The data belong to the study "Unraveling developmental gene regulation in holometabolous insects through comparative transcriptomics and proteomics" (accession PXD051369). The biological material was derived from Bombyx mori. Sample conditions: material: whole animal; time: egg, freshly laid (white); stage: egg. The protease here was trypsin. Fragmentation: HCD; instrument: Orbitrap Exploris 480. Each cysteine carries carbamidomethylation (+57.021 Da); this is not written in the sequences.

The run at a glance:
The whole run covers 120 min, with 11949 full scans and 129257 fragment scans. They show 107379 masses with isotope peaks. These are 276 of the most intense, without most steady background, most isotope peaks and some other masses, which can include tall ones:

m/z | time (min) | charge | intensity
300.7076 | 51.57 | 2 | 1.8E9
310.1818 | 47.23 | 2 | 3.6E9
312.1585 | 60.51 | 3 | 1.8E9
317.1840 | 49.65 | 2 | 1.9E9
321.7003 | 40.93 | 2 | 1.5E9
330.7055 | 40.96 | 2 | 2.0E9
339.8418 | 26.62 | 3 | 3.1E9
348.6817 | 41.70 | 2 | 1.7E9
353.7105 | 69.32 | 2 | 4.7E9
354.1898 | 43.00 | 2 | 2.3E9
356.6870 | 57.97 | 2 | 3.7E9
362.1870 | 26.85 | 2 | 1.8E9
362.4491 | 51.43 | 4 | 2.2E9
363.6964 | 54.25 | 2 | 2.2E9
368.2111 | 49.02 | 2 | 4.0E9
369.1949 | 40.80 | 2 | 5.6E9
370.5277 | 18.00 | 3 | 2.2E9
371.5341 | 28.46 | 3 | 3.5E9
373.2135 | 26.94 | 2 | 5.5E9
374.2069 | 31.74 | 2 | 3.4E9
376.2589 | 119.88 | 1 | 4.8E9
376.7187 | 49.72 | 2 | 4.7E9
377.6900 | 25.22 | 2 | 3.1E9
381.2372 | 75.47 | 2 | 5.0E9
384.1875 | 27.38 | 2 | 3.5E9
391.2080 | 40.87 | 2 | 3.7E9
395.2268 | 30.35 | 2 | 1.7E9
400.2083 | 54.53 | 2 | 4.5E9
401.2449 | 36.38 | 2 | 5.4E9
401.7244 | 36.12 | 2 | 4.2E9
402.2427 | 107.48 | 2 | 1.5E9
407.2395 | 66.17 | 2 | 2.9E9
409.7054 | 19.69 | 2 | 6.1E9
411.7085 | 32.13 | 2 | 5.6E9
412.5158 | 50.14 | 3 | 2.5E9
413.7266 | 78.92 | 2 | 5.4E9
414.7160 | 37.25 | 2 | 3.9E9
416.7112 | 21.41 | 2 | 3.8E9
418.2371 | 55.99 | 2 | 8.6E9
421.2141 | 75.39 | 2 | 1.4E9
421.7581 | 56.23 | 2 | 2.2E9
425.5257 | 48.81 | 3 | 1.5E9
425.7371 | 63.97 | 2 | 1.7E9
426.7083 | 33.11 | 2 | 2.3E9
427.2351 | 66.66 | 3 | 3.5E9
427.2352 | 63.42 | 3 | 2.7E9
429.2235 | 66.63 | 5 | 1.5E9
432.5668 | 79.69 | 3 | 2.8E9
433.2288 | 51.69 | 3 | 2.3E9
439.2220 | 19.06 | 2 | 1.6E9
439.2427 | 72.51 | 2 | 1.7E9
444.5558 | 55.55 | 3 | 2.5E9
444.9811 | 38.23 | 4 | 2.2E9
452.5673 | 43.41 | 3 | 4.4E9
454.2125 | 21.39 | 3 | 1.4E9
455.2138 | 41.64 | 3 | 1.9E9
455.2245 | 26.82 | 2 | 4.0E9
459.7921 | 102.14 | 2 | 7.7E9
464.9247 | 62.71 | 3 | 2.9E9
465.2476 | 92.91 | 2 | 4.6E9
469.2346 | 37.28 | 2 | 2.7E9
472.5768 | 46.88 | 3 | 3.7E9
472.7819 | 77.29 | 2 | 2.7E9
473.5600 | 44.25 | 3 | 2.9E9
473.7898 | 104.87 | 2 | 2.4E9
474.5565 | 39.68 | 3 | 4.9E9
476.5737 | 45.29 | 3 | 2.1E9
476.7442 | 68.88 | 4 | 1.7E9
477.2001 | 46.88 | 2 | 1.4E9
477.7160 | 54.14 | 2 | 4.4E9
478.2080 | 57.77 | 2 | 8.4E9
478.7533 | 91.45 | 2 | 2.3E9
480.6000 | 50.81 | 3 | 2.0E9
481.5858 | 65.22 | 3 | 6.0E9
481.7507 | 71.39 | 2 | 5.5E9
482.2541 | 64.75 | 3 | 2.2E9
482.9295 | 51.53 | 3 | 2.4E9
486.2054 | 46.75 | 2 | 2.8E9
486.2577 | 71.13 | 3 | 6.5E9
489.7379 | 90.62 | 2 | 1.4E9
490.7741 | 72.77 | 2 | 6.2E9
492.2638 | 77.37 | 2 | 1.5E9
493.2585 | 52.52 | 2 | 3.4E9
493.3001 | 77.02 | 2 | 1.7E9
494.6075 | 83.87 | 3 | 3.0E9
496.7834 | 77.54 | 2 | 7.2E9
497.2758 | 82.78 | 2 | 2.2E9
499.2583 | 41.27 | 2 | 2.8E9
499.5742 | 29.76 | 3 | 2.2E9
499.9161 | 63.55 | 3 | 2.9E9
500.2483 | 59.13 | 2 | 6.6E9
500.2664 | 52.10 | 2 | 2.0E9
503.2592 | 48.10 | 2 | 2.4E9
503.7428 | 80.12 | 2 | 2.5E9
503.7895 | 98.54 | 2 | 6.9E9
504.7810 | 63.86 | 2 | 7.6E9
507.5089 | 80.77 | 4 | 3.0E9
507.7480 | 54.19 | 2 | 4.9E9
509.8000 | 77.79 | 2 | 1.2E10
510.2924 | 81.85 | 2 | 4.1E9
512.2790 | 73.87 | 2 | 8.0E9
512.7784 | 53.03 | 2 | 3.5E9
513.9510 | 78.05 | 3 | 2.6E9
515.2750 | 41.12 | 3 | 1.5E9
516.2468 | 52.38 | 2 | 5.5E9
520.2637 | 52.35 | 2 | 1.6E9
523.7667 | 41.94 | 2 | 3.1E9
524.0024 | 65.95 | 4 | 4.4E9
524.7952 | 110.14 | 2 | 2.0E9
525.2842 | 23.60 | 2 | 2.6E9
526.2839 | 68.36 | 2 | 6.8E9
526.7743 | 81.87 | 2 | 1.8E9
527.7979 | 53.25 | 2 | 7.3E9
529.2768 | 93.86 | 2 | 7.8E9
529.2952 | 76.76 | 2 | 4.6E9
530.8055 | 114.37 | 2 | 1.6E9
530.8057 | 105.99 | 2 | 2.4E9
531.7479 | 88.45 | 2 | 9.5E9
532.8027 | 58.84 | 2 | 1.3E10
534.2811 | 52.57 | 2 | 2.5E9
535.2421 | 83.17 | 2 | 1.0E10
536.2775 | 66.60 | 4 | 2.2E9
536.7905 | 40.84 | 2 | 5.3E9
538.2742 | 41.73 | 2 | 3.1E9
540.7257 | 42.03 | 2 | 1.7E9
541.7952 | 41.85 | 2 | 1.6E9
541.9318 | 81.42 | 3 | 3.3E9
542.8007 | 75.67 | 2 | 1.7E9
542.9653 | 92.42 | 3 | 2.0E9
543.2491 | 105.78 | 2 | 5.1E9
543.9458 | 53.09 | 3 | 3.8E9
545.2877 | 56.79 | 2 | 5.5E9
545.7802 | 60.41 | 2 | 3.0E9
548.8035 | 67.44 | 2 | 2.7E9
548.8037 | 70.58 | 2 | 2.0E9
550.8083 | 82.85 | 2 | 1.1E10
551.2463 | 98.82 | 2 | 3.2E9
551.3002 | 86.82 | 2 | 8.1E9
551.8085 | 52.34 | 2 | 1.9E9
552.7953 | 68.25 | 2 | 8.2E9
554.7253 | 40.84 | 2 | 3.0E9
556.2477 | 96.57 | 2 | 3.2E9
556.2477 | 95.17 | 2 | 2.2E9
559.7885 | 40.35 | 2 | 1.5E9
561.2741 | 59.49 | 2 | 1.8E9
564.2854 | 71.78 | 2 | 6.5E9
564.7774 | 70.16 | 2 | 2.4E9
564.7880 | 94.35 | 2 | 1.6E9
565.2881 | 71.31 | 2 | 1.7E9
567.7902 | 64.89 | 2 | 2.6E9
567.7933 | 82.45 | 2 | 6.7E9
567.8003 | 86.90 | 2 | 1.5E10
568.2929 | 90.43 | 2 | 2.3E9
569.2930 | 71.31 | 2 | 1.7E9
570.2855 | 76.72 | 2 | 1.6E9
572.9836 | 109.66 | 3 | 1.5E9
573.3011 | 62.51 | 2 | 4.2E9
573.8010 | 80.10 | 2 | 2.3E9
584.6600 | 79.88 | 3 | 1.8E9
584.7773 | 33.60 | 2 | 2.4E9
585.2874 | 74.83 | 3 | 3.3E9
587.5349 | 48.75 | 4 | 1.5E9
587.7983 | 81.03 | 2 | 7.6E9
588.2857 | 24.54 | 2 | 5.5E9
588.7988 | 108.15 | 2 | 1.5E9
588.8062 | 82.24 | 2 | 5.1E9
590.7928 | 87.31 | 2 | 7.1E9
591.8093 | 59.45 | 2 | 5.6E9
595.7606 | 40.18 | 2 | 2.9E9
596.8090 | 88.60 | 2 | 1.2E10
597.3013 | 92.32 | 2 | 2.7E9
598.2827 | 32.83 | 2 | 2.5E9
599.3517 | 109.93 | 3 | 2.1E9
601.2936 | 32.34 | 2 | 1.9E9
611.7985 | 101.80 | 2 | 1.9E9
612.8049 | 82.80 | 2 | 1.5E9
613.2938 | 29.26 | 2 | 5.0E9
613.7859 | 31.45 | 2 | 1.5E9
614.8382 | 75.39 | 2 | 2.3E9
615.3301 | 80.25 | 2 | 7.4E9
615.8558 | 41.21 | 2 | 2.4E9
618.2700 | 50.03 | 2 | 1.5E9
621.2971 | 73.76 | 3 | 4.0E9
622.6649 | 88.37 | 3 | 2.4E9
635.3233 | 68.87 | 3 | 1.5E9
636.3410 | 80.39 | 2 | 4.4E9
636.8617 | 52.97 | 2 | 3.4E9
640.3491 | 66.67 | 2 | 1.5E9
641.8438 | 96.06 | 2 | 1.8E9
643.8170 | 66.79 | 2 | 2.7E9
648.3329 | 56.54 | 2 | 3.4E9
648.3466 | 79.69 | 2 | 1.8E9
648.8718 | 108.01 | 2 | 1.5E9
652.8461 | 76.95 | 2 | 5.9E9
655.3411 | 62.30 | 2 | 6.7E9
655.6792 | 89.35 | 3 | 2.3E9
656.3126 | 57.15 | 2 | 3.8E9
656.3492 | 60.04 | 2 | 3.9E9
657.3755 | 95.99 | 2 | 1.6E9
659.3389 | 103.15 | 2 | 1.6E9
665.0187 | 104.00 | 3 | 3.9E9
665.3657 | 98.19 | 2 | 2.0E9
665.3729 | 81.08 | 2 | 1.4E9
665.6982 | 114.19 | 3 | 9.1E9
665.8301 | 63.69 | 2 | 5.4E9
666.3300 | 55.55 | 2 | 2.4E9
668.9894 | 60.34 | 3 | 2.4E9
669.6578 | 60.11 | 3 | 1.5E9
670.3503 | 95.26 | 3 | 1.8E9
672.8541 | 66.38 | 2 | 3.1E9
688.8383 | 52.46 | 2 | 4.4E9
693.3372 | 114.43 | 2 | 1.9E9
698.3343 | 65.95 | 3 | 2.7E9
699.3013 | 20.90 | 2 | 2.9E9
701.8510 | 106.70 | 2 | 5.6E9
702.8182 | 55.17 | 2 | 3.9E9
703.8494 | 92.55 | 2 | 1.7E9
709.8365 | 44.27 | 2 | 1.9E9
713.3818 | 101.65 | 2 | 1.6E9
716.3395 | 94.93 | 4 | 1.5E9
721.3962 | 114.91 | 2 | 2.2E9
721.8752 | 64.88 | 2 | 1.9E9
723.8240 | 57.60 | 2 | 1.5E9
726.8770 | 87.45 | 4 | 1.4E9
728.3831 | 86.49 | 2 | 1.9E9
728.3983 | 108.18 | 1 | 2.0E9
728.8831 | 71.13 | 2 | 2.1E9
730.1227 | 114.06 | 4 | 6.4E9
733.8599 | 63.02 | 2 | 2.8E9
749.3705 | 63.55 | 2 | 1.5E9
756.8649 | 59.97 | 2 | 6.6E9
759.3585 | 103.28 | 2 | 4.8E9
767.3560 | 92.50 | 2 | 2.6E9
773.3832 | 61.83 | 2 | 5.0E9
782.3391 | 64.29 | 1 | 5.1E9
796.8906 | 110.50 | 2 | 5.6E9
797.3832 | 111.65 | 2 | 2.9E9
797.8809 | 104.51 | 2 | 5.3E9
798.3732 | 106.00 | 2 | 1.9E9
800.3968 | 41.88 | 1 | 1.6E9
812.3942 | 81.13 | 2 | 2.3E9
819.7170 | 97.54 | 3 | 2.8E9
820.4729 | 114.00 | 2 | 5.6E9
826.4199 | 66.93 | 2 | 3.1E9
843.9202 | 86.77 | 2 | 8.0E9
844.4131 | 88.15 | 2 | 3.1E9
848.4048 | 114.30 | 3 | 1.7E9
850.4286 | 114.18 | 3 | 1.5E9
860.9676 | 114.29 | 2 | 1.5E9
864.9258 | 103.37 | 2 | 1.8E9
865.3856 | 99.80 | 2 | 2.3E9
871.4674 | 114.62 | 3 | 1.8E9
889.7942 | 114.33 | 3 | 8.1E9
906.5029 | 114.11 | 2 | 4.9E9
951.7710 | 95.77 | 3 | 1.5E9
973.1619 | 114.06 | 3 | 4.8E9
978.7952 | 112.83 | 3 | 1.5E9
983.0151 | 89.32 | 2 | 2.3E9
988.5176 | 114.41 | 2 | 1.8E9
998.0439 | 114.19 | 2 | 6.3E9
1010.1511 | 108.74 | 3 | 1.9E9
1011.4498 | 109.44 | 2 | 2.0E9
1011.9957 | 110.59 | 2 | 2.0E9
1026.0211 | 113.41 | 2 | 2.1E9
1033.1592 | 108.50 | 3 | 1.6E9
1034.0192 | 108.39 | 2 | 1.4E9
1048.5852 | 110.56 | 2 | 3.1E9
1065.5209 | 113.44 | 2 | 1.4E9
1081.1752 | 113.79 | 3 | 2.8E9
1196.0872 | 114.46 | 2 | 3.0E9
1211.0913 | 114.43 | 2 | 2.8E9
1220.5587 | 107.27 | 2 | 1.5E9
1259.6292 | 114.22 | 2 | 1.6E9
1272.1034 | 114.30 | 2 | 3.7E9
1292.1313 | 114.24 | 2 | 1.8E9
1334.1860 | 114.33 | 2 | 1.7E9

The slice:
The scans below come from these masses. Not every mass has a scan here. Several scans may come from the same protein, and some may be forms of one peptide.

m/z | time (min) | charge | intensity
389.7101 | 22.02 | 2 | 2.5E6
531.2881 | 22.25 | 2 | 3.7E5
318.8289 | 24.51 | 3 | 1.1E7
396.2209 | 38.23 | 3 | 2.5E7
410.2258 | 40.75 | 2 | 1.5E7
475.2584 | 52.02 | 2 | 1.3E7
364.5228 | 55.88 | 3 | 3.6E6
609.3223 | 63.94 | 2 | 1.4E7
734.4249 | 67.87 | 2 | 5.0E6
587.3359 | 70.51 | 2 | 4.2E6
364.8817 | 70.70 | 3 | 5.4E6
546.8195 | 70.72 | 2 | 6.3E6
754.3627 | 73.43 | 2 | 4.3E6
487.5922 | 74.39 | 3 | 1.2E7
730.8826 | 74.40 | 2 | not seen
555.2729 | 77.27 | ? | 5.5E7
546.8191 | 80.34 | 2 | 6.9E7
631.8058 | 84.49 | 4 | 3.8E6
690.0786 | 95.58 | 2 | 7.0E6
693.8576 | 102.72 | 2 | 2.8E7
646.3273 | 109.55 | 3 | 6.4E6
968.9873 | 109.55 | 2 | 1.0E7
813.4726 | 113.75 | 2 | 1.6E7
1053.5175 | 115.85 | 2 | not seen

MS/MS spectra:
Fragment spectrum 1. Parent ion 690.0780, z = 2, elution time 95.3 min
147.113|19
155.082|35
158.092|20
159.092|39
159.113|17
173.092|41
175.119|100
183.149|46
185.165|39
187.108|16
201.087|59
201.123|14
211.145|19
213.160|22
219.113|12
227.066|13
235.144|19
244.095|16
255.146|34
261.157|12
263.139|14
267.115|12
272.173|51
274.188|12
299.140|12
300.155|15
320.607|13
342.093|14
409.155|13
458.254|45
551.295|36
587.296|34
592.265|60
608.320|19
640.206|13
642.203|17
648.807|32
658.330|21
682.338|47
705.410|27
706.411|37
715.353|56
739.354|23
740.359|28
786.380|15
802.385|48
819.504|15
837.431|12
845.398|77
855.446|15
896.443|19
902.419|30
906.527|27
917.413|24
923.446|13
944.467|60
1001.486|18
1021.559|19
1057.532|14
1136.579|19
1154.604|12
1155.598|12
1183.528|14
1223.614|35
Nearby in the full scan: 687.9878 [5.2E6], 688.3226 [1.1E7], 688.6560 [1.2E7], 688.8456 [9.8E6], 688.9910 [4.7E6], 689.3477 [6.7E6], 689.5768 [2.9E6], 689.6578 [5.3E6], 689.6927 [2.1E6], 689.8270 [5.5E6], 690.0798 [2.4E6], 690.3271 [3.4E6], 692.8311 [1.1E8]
Top hit: no confident match

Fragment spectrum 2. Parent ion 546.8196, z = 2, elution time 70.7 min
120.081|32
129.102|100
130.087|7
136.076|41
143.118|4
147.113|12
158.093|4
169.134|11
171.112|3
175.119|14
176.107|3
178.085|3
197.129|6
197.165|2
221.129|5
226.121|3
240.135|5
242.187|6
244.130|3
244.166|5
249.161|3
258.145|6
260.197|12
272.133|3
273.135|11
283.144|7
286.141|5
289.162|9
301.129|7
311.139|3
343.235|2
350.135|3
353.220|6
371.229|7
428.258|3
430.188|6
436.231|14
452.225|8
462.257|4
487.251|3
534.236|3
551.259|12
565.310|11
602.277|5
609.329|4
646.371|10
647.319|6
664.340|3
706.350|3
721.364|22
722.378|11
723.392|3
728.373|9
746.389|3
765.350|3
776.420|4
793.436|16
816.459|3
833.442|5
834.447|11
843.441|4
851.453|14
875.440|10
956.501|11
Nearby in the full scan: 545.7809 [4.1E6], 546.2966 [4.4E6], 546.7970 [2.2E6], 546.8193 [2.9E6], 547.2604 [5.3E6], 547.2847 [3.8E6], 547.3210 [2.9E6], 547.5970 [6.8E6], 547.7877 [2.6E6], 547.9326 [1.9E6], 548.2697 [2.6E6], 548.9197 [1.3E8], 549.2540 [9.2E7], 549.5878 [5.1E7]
Top hit: LKELFSDLK
Reliability: 99%
From: Bm44 (Bm44, Q75RW2)
Ions assigned:
y1 147.113
y2 260.197
y4 462.257
y5 609.329
y7 851.453
b2 242.187
b3 371.229
b7 833.442
y1-H2O 129.102
y1-NH3 130.087
b3-H2O 353.220
a3 343.235
imm(F) 120.081

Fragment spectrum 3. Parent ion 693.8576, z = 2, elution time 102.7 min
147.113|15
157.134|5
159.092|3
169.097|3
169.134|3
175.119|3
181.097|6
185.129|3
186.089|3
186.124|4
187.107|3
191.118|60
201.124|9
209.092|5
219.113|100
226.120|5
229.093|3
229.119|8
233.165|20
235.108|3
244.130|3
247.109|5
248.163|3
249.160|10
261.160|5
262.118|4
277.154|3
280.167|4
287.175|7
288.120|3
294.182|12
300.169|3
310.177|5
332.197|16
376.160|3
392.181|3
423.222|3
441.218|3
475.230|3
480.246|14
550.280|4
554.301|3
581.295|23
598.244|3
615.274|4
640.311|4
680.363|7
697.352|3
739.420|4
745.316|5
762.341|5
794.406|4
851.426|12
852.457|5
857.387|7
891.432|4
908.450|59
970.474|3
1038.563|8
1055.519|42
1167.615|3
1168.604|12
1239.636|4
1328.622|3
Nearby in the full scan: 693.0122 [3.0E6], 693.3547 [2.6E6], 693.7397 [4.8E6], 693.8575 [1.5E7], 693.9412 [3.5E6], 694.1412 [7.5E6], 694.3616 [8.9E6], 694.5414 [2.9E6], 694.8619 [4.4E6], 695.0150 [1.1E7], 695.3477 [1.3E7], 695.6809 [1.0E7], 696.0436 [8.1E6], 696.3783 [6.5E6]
Top hit: FALFGGNVTGEFK
Reliability: 99%
From: Bm44 (Bm44, Q75RW2)
Ions assigned:
y1 147.113
y2 294.182
y3 423.222
y4 480.246
y5 581.295
y6 680.363
y7 794.406
y8 851.426
y9 908.450
y10 1055.519
y11 1168.604
y12 1239.636
b2 219.113
b3 332.197
y2-NH3 277.154
a2 191.118
int. AL-CO 157.134
int. AL 185.129
int. VT 201.124
int. GGN 229.093
int. LF-CO 233.165
int. LF 261.160
int. FGG 262.118
int. TGE 288.120
int. FGGN 376.160

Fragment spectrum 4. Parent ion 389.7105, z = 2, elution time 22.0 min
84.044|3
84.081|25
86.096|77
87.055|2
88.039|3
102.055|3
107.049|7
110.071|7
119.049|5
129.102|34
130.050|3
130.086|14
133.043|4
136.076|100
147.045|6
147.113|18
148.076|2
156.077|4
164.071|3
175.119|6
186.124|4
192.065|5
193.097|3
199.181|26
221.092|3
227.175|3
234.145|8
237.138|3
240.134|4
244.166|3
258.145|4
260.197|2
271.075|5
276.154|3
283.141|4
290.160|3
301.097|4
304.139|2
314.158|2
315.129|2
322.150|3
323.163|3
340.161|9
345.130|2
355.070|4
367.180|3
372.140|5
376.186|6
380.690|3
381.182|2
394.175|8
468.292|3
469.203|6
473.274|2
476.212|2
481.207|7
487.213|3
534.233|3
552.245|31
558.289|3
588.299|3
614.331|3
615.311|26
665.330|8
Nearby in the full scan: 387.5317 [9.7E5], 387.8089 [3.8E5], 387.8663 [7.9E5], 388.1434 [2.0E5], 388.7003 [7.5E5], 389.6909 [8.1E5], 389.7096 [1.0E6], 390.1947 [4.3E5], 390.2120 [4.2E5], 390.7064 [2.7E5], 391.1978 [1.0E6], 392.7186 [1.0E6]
Top hit: IIASCSK
Reliability: 99%
From: ribose-5-phosphate isomerase (110384695, A0A8R2AI06)
Ions assigned:
y1 147.113
y2 234.145
y3 394.175
y4 481.207
y5 552.245
y6 665.330
b2 227.175
y1-H2O 129.102
y1-NH3 130.086
y5-H2O 534.233
a2 199.181
imm(K-NH3) 84.081
imm(L/I) 86.096
imm(C(cam)) 133.043

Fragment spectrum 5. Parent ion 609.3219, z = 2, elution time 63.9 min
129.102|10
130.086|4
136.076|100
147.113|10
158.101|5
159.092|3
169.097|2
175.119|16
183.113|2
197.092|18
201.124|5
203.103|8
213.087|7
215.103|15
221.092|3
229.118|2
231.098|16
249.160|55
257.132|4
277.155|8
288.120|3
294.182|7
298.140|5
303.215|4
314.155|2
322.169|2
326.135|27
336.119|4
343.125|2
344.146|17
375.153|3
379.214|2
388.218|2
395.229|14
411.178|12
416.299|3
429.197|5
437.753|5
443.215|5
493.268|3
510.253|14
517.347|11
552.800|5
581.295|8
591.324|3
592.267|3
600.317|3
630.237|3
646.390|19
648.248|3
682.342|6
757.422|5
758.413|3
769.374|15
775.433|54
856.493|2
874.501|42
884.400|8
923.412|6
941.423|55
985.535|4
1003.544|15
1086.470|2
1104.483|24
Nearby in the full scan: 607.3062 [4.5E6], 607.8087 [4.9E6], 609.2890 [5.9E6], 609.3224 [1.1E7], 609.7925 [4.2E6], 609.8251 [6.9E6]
Top hit: [+42.0106]-ATEVEETIKR
Reliability: 99%
From: Dynein light chain roadblock (A0A8R1WGR8)
Ions assigned:
y1 175.119
y2 303.215
y3 416.299
y4 517.347
y5 646.390
y6 775.433
y6++ 388.218
y7 874.501
y7++ 437.753
y8 1003.544
y9++ 552.800
b2 215.103
b3 344.146
b4 443.215
y6-H2O 757.422
y6-NH3 758.413
y6-H2O++ 379.214
y7-H2O 856.493
y8-H2O 985.535
y8-H2O++ 493.268
b2-H2O 197.092
b3-H2O 326.135
precursor-H2O++ 600.317

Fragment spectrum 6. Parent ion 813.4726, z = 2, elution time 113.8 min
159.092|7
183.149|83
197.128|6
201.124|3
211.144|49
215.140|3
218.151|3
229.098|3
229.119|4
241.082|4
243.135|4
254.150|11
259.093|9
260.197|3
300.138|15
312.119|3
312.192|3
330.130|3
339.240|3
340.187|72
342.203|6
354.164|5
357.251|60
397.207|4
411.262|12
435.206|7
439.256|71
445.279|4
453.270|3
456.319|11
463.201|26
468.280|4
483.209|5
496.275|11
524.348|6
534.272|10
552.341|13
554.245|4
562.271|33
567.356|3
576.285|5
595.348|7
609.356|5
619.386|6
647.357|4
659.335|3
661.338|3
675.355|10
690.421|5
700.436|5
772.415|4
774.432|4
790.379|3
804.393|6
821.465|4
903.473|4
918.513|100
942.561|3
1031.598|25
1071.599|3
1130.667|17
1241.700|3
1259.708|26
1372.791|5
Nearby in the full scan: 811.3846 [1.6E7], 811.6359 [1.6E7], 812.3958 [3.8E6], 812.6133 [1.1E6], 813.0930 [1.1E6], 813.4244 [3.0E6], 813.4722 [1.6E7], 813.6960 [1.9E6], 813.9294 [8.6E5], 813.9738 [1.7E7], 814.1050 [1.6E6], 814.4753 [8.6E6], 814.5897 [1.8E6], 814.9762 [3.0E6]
Top hit: GVPIEVIPMAYVPIK
Reliability: 99%
From: ribose-5-phosphate isomerase (110384695, A0A8R2AI06)
Ions assigned:
y2 260.197
y3 357.251
y4 456.319
y5 619.386
y6 690.421
y7 821.465
y8 918.513
y9 1031.598
y10 1130.667
y11 1259.708
y12 1372.791
b3 254.150
b5 496.275
b6 595.348
y3-H2O 339.240
y11-H2O 1241.700
a5 468.280
int. PMA 300.138
int. PIE 340.187
int. IEV 342.203
int. VPIE 439.256
int. PMAY 463.201
int. PIEVI 552.341
int. PMAYV 562.271

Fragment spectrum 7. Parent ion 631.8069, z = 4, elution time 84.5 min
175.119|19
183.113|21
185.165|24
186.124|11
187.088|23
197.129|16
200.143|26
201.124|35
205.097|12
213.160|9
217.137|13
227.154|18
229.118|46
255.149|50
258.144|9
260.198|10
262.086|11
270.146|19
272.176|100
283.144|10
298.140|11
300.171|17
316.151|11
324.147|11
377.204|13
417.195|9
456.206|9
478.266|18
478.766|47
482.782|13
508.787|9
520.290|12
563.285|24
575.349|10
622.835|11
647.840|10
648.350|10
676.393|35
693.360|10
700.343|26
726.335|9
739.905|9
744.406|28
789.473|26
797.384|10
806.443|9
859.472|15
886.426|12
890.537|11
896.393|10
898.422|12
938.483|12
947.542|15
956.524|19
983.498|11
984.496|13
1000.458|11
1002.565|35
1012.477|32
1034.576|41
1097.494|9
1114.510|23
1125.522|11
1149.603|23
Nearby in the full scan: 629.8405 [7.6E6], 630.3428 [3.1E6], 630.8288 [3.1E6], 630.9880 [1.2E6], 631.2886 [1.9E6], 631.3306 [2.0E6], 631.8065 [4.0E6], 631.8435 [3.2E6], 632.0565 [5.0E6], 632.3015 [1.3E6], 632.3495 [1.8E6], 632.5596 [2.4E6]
Top hit: WIVEERPDATNVNNWHWTEK
Reliability: 90%
From: Bm44 (Bm44, Q75RW2)
Ions assigned:
y3 377.204
y4 563.285
y5 700.343
y6 886.426
y7 1000.458
y8 1114.510
b2 300.171
y2-H2O 258.144
y8-NH3 1097.494
a2 272.176
Probably co-isolated: LDSGTITSDILK [z=2] - b2 229.118, y2 260.198, b3 316.151, y6 676.393, y7 789.473, y9 947.542, y10 1034.576, y11 1149.603

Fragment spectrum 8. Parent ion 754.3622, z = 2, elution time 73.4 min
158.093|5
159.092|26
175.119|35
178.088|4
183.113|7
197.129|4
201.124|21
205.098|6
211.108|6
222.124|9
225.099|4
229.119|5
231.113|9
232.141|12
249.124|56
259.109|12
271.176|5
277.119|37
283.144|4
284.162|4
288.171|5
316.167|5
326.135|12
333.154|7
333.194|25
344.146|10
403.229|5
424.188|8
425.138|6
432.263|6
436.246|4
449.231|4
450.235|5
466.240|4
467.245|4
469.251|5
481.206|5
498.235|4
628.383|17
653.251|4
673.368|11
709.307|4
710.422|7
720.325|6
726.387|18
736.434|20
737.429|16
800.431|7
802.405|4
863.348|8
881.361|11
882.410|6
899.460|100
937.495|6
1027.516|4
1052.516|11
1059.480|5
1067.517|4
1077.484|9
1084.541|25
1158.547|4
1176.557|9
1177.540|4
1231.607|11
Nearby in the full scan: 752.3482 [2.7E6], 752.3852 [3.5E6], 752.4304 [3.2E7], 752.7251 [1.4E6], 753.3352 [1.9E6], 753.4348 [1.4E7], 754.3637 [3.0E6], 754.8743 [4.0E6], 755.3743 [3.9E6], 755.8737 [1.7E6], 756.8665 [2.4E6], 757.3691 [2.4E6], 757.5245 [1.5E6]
Top hit: [+42.0106]-AYFGQPEGNVVER
Reliability: 85%
Alternative assignments: something unlisted (confidence 15%)
From: ribose-5-phosphate isomerase (110384695, A0A8R2AI06)
Ions assigned:
y1 175.119
y3 403.229
y6 673.368
y7 802.405
y8 899.460
y8++ 450.235
y9 1027.516
y10 1084.541
y11 1231.607
b2 277.119
b3 424.188
b4 481.206
y1-NH3 158.093
y10-NH3 1067.517
b2-H2O 259.109
a2 249.124
int. VE-CO 201.124
int. FG 205.098
int. VE-H2O 211.108
int. VE 229.119
int. FGQ 333.154

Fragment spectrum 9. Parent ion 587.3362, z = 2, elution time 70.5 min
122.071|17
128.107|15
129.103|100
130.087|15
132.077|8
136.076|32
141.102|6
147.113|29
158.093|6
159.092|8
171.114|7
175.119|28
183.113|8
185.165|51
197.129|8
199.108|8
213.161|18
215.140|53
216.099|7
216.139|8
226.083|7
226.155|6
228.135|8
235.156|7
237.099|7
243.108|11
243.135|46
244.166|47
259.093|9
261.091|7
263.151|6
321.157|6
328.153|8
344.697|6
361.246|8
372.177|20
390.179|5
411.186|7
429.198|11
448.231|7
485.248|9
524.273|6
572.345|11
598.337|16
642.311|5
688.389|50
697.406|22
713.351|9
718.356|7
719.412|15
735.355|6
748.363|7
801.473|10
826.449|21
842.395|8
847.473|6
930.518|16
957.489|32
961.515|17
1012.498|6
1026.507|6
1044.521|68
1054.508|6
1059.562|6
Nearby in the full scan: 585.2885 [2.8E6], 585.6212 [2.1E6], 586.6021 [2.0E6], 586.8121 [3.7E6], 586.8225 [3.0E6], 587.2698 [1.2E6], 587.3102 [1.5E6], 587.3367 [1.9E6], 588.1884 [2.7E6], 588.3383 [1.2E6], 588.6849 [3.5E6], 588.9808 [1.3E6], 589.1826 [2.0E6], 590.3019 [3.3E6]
Top hit: VLNQFSQIPK
Reliability: 99%
From: Uncharacterized protein (A0A8R2R7M9)
Ions assigned:
y1 147.113
y2 244.166
y5 572.345
y6 719.412
y7 847.473
y8 961.515
b2 213.161
b8 930.518
y1-H2O 129.103
y1-NH3 130.087
y2-H2O 226.155
a2 185.165
int. NQF 390.179
Probably co-isolated: LNEEMEGLEAGHWSR [z=3] - y1 175.119, b2 228.135, y3 448.231, y5 642.311, y6 713.351, y7 842.395, y9 1012.498

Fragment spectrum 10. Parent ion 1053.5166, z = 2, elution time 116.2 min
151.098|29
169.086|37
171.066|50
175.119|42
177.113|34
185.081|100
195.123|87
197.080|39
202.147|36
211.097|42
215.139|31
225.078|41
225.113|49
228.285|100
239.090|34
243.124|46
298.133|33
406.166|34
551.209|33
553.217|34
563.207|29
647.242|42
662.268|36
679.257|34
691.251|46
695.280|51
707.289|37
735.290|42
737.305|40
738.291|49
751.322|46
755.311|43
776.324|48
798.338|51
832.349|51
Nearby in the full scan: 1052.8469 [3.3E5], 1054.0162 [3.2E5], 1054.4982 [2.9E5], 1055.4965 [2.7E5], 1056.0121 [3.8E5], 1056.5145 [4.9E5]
Top hit: none found

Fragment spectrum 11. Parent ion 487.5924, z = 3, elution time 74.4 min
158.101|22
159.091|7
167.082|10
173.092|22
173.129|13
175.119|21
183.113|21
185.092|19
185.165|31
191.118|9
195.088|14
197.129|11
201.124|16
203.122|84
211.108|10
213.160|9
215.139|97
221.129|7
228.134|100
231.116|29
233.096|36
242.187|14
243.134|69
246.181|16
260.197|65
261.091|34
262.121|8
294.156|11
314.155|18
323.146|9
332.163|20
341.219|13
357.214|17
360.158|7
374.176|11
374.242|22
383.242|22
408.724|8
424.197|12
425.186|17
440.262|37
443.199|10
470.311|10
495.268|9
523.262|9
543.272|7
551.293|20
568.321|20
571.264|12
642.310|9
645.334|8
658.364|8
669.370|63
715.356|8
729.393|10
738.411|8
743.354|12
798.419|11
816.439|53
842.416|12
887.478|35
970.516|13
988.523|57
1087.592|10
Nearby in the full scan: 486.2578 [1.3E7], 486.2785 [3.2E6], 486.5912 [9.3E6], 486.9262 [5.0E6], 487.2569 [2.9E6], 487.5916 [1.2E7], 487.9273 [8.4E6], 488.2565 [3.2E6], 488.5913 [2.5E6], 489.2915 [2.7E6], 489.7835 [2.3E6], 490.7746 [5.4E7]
Top hit: IEMVTAFTQGHVK
Reliability: 99%
From: Bm44 (Bm44, Q75RW2)
Ions assigned:
y2 246.181
y3 383.242
y4 440.262
y5 568.321
y6 669.370
y7 816.439
y7++ 408.724
y8 887.478
y9 988.523
y10 1087.592
b2 243.134
b3 374.176
b6 645.334
y5-NH3 551.293
y7-H2O 798.419
y9-H2O 970.516
a2 215.139
int. GHV 294.156
int. MVT-H2O 314.155
int. QGH 323.146
int. MVT 332.163
int. EMV 360.158
int. TQGH 424.197

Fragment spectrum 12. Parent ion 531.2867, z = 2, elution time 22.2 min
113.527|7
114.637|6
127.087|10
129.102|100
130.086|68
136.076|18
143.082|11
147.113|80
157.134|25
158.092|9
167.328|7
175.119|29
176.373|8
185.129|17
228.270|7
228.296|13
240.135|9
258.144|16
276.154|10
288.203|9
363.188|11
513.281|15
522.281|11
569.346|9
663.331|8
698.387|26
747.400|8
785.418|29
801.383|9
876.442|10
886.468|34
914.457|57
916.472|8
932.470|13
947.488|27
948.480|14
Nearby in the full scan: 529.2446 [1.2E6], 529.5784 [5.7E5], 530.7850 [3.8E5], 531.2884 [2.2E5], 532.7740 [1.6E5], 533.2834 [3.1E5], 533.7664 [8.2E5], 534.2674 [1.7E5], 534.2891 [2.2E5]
Top hit: LAERVESEK selected as M+1
Reliability: 99%
From: ribose-5-phosphate isomerase (110384695, A0A8R2AI06)
Ions assigned:
y1 147.113
y2 276.154
y3 363.188
y6 747.400
y7 876.442
y8 947.488
b2 185.129
b5 569.346
b6 698.387
b7 785.418
b8 914.457
y1-H2O 129.102
y1-NH3 130.086
y2-H2O 258.144
a2 157.134
a8 886.468

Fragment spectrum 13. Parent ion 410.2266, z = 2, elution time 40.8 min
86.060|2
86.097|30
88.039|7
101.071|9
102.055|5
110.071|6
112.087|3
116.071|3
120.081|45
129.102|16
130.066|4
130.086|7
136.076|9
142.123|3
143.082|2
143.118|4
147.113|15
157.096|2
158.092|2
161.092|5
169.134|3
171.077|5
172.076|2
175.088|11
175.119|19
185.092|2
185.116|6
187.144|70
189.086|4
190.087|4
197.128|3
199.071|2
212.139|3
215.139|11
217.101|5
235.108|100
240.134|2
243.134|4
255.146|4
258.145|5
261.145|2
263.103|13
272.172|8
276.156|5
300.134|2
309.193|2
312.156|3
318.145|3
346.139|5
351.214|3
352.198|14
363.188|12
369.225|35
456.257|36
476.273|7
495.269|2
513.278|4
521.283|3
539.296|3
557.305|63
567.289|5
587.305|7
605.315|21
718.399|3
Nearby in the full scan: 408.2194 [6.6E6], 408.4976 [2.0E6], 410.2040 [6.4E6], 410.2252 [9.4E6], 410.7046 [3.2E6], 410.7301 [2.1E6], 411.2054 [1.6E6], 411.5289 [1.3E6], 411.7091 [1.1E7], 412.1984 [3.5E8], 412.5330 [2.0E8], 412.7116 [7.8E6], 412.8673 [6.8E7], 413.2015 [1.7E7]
Top hit: TIELSEK
Reliability: 95%
From: Bm44 (Bm44, Q75RW2)
Ions assigned:
y1 147.113
y2 276.156
y3 363.188
y4 476.273
y5 605.315
y6 718.399
b2 215.139
y1-H2O 129.102
y1-NH3 130.086
y2-H2O 258.145
y5-H2O 587.305
b2-H2O 197.128
a2 187.144
imm(L/I) 86.097
imm(E) 102.055

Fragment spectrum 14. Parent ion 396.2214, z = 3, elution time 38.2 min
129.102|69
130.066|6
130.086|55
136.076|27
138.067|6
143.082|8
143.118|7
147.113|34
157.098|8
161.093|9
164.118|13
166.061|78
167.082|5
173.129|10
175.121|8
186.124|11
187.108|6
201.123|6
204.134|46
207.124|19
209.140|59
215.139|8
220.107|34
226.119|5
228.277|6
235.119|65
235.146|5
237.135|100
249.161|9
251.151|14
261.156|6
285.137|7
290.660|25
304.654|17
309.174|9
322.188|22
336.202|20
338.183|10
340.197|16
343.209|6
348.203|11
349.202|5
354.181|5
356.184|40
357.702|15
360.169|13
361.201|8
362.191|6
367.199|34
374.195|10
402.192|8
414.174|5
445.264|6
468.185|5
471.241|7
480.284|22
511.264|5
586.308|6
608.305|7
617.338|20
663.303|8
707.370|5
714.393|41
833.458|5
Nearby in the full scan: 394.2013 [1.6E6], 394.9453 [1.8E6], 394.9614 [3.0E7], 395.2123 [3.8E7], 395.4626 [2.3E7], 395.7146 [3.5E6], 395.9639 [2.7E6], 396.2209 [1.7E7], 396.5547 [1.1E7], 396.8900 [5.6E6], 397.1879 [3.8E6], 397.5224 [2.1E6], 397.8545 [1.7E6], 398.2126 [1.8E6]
Top hit: no peptide assigned

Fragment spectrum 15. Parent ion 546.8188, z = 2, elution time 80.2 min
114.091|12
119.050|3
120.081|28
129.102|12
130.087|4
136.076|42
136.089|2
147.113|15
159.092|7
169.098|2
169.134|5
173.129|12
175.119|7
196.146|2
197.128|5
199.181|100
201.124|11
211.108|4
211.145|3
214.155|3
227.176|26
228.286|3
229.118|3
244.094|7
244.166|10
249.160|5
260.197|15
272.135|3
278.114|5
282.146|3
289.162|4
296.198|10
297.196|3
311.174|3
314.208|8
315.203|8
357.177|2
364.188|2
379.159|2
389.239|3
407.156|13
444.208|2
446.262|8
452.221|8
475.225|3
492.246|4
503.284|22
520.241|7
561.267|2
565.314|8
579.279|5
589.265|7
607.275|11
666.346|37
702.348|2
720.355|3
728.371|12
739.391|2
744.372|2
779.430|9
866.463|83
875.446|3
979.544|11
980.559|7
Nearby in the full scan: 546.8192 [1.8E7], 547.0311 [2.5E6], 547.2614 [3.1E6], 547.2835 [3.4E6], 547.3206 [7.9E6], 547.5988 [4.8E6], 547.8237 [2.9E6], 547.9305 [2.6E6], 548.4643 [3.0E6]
Top hit: IISLYGGEIK
Reliability: 99%
From: ribose-5-phosphate isomerase (110384695, A0A8R2AI06)
Ions assigned:
y1 147.113
y2 260.197
y3 389.239
y4 446.262
y5 503.284
y6 666.346
y7 779.430
y8 866.463
y9 979.544
b2 227.176
b3 314.208
y1-H2O 129.102
y1-NH3 130.087
b3-H2O 296.198
a2 199.181
int. IS-CO 173.129
int. IS 201.124
int. GGE 244.094
int. YGG 278.114
int. GGEI 357.177
int. SLY 364.188
int. YGGE 407.156
imm(Y) 136.076

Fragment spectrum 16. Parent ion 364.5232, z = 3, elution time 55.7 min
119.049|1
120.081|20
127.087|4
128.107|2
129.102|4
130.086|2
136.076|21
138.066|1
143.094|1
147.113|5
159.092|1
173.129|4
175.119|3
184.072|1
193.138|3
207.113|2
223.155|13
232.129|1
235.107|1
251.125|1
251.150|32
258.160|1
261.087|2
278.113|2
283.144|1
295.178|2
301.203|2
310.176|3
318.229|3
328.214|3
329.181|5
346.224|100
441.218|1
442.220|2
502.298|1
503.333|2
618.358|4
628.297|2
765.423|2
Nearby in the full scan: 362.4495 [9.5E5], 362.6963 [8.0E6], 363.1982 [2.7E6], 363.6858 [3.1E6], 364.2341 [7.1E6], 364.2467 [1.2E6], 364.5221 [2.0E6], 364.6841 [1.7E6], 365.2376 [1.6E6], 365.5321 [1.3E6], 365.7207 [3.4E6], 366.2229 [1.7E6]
Top hit: YYFDSIKR
Reliability: 99%
From: Bm44 (Bm44, Q75RW2)
Ions assigned:
y1 175.119
y4 503.333
y5 618.358
y6 765.423
imm(F) 120.081
imm(Y) 136.076

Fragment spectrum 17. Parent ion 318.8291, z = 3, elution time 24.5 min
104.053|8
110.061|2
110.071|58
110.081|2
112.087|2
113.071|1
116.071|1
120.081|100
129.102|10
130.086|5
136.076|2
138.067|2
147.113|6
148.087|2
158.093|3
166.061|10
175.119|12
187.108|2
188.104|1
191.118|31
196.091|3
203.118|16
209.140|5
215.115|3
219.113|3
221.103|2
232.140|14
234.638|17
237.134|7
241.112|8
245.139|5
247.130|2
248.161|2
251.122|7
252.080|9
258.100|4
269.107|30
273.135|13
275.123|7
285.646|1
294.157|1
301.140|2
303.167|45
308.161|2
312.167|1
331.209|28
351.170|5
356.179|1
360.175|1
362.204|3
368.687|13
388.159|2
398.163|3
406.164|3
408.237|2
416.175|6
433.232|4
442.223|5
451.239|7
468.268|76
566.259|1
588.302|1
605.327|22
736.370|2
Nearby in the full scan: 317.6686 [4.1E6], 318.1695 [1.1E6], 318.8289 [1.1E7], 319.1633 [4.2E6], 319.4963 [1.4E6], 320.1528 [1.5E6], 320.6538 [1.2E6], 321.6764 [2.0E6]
Top hit: AFMHHVGR
Reliability: 99%
From: Bm44 (Bm44, Q75RW2)
Ions assigned:
y1 175.119
y2 232.140
y3 331.209
y4 468.268
y4++ 234.638
y5 605.327
y5++ 303.167
y6 736.370
y6++ 368.687
y7++ 442.223
b2 219.113
y1-NH3 158.093
y2-NH3 215.115
y4-NH3 451.239
y5-NH3 588.302
y6-NH3++ 360.175
a2 191.118
int. HV-CO 209.140
int. HV 237.134
int. MH-CO 241.112
int. HH-CO 247.130
int. MH 269.107
int. HH 275.123
int. HVG 294.157
int. MHH 406.164
int. FMH 416.175
imm(M) 104.053
imm(H) 110.071
imm(R-NH3) 112.087
imm(F) 120.081

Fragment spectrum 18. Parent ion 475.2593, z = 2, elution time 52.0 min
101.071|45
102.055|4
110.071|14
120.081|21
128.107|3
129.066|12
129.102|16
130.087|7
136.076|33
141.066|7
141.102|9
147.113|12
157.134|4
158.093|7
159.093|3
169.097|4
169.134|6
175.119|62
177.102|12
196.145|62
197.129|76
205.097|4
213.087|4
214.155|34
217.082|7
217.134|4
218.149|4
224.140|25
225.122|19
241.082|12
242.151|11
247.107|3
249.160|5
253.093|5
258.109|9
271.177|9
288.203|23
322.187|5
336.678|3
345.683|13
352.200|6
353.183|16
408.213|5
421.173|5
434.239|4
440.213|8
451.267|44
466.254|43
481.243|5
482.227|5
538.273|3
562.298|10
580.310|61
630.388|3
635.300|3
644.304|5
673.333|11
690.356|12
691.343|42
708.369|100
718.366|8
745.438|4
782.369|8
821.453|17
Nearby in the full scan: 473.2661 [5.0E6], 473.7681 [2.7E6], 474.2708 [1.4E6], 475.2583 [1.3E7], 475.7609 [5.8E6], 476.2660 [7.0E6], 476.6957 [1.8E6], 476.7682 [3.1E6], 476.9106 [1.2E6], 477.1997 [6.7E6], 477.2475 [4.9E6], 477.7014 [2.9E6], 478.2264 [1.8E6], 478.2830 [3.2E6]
Top hit: QLQEYIR
Reliability: 99%
From: Bm44 (Bm44, Q75RW2)
Ions assigned:
y1 175.119
y2 288.203
y3 451.267
y4 580.310
y5 708.369
y6 821.453
b2 242.151
y1-NH3 158.093
y2-NH3 271.177
y3-NH3 434.239
y4-H2O 562.298
y5-H2O 690.356
y5-NH3 691.343
y5-H2O++ 345.683
b2-H2O 224.140
b2-NH3 225.122
b3-H2O 352.200
b3-NH3 353.183
b4-H2O 481.243
b4-NH3 482.227
b5-H2O 644.304
a1 101.071
a2 214.155
precursor-H2O++ 466.254
int. QE 258.109
int. QEY 421.173
imm(E) 102.055
imm(Y) 136.076

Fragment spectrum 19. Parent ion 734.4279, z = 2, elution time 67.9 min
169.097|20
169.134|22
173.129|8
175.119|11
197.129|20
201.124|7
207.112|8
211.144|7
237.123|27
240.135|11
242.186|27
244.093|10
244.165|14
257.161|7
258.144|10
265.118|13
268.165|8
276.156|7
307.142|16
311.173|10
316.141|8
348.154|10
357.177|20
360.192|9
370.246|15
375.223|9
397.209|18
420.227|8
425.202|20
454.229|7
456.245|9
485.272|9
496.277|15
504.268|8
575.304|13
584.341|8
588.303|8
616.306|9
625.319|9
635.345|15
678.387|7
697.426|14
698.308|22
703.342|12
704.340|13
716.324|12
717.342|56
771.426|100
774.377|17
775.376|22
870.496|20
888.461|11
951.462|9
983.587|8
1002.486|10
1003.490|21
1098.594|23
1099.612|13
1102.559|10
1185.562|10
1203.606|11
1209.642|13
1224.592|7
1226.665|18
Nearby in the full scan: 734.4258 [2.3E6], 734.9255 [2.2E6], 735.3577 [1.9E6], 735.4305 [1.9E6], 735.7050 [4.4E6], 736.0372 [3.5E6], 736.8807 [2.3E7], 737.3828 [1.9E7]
Top hit: LKQDLVPVAEVEK
Reliability: 99%
From: Bm44 (Bm44, Q75RW2)
Ions assigned:
y2 276.156
y3 375.223
y4 504.268
y5 575.304
y7 771.426
y8 870.496
y9 983.587
y11 1226.665
b2 242.186
b3 370.246
b4 485.272
b6 697.426
y2-H2O 258.144
y11-NH3 1209.642
int. PVA 268.165
int. QDL 357.177
int. PVAE 397.209
int. QDLV 456.245
int. PVAEV 496.277
int. PVAEVE 625.319
Probably co-isolated: TYTVDIASPSGEAR [z=2] - y1 175.119, b2 265.118, y6 616.306, y7 703.342, y8 774.377, y10 1002.486

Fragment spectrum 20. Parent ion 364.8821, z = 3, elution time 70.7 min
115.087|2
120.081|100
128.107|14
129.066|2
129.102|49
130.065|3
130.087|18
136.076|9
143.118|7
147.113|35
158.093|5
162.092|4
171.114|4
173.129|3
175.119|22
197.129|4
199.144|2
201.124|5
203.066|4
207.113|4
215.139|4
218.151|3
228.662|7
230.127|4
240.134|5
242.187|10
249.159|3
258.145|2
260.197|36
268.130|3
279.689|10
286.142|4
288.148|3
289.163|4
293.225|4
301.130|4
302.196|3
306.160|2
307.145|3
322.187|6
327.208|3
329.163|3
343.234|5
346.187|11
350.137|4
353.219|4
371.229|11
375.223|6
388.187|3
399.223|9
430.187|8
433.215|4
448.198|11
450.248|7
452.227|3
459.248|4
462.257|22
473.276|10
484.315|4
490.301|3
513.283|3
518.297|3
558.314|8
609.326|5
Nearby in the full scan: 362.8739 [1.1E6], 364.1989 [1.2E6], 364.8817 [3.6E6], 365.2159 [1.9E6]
The same neutral mass as scan 2, at another charge and at about the same time. Recurring here: scan 2's b2, b3, y1, y2, y4 and y5.
Top hit: LKELFSDLK
Reliability: 99%
From: Bm44 (Bm44, Q75RW2)
Ions assigned:
y1 147.113
y2 260.197
y3 375.223
y4 462.257
y5 609.326
b2 242.187
b3 371.229
b4 484.315
y1-H2O 129.102
y1-NH3 130.087
b3-H2O 353.219
a3 343.234
int. SD 203.066
int. KE-H2O 240.134
int. KE 258.145
int. FSD 350.137
int. KELF 518.297
imm(F) 120.081

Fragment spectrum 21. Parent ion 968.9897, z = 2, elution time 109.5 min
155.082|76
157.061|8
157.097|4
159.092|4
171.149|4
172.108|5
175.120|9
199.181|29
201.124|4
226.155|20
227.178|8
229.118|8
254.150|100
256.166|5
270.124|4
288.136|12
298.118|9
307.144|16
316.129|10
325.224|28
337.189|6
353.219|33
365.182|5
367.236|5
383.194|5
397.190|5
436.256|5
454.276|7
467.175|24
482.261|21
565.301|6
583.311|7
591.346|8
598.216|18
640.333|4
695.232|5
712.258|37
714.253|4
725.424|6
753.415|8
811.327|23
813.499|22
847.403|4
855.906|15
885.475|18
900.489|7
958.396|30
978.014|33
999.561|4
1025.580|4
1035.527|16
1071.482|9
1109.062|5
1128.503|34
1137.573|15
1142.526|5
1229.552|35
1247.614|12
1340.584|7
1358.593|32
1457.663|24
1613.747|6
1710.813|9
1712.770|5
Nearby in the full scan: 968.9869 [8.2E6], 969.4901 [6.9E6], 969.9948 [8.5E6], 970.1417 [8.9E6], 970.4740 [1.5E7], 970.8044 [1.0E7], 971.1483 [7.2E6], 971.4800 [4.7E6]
Top hit: LIPGVVETGLFVNMCCK
Reliability: 99%
From: ribose-5-phosphate isomerase (110384695, A0A8R2AI06)
Ions assigned:
y2 307.144
y3 467.175
y4 598.216
y5 712.258
y6 811.327
y7 958.396
y8 1071.482
y9 1128.503
y10 1229.552
y11 1358.593
y12 1457.663
y14 1613.747
y15 1710.813
y15++ 855.906
b2 227.178
y5-NH3 695.232
y11-H2O 1340.584
a2 199.181
int. PGV 254.150
int. GVV 256.166
int. PGVV 353.219
int. IPGV 367.236
int. PGVVE 482.261
int. PGVVET 583.311

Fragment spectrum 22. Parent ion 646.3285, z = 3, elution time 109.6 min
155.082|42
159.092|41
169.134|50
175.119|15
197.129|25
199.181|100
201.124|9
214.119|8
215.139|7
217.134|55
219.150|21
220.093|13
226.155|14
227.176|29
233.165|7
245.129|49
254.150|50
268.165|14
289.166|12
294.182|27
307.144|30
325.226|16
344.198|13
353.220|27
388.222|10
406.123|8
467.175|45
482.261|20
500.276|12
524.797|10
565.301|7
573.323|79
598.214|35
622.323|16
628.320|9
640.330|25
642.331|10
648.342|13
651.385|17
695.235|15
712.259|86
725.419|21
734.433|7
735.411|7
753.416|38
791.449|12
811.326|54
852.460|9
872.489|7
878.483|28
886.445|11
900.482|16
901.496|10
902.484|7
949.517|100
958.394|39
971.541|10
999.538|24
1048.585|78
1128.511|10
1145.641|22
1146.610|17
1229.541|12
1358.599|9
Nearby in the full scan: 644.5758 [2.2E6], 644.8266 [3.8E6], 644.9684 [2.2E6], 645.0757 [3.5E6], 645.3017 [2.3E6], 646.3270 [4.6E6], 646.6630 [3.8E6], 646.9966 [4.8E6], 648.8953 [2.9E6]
The same neutral mass as scan 21, at another charge and at about the same time. The peaks in common include that scan's y3, y4, y5, y6, y7, y9, y10 and y11.
Top hit: LIPGVVETGLFVNMCCK
Reliability: 99%
From: ribose-5-phosphate isomerase (110384695, A0A8R2AI06)
Ions assigned:
y2 307.144
y3 467.175
y4 598.214
y5 712.259
y6 811.326
y7 958.394
y9 1128.511
y10 1229.541
y11 1358.599
b2 227.176
y5-NH3 695.235
a2 199.181
precursor-H2O+++ 640.330
int. PGV 254.150
int. IPG 268.165
int. PGVV 353.220
int. NMC 406.123
int. PGVVE 482.261

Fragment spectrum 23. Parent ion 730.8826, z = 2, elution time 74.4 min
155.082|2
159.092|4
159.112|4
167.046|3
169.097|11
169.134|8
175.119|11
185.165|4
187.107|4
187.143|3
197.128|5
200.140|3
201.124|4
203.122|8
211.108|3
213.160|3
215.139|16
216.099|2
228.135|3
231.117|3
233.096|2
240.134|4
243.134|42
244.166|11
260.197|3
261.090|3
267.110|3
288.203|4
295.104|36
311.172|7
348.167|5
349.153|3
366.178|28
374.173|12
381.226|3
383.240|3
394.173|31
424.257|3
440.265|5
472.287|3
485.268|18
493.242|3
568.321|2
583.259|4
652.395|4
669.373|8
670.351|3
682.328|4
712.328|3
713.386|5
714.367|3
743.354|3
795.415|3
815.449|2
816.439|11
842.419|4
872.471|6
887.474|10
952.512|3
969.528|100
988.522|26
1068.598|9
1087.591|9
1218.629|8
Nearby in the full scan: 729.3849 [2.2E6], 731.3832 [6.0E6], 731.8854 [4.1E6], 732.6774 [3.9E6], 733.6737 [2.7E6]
Same neutral mass as scan 11, in a different charge state and at about the same time. Recurring here: that scan's y3, y4, y5, y6, y7, y8, y9 and y10.
Top hit: IEMVTAFTQGHVK
Reliability: 99%
From: Bm44 (Bm44, Q75RW2)
Ions assigned:
y3 383.240
y4 440.265
y5 568.321
y6 669.373
y7 816.439
y8 887.474
y9 988.522
y10 1087.591
y11 1218.629
b2 243.134
b3 374.173
a2 215.139

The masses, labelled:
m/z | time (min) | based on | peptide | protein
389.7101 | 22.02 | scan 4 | IIASCSK | ribose-5-phosphate isomerase (A0A8R2AI06)
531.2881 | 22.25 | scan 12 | LAERVESEK selected as M+1 | ribose-5-phosphate isomerase (A0A8R2AI06)
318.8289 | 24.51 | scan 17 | AFMHHVGR | Bm44
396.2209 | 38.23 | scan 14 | unknown | -
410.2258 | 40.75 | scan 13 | TIELSEK | Bm44
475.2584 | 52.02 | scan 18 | QLQEYIR | Bm44
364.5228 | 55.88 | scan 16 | YYFDSIKR | Bm44
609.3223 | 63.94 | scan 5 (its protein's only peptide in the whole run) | [+42.0106]-ATEVEETIKR | Dynein light chain roadblock (A0A8R1WGR8) (rests on one peptide)
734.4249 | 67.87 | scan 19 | LKQDLVPVAEVEK | Bm44
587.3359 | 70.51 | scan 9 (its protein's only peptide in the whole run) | VLNQFSQIPK | Uncharacterized protein (A0A8R2R7M9) (rests on one peptide)
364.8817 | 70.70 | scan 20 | LKELFSDLK | Bm44
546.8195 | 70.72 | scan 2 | LKELFSDLK | Bm44
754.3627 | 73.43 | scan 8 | [+42.0106]-AYFGQPEGNVVER | ribose-5-phosphate isomerase (A0A8R2AI06)
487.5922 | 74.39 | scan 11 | IEMVTAFTQGHVK | Bm44
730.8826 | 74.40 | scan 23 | IEMVTAFTQGHVK | Bm44
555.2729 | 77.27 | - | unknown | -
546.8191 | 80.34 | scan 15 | IISLYGGEIK | ribose-5-phosphate isomerase (A0A8R2AI06)
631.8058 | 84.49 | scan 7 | WIVEERPDATNVNNWHWTEK | Bm44
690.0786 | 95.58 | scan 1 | unknown | -
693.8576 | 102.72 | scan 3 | FALFGGNVTGEFK | Bm44
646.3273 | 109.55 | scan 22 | LIPGVVETGLFVNMCCK | ribose-5-phosphate isomerase (A0A8R2AI06)
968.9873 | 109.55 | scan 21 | LIPGVVETGLFVNMCCK | ribose-5-phosphate isomerase (A0A8R2AI06)
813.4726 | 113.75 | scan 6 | GVPIEVIPMAYVPIK | ribose-5-phosphate isomerase (A0A8R2AI06)
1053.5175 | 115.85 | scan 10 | unknown | -

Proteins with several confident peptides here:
- Scans 2, 3, 7, 11, 13, 16, 17, 18, 19, 20 and 23: 9 peptides of Bm44 (Bm44, Q75RW2). These scans cover residues 11-30, 40-48, 136-143, 149-155, 212-218, 233-245, 254-266, 306-318 and 326-333 of its 341 residues.
- Scans 4, 6, 8, 12, 15, 21 and 22: 6 peptides of ribose-5-phosphate isomerase (110384695, A0A8R2AI06). These scans cover residues 40-48, 109-115, 137-151, 154-163 and 203-232 of its 237 residues.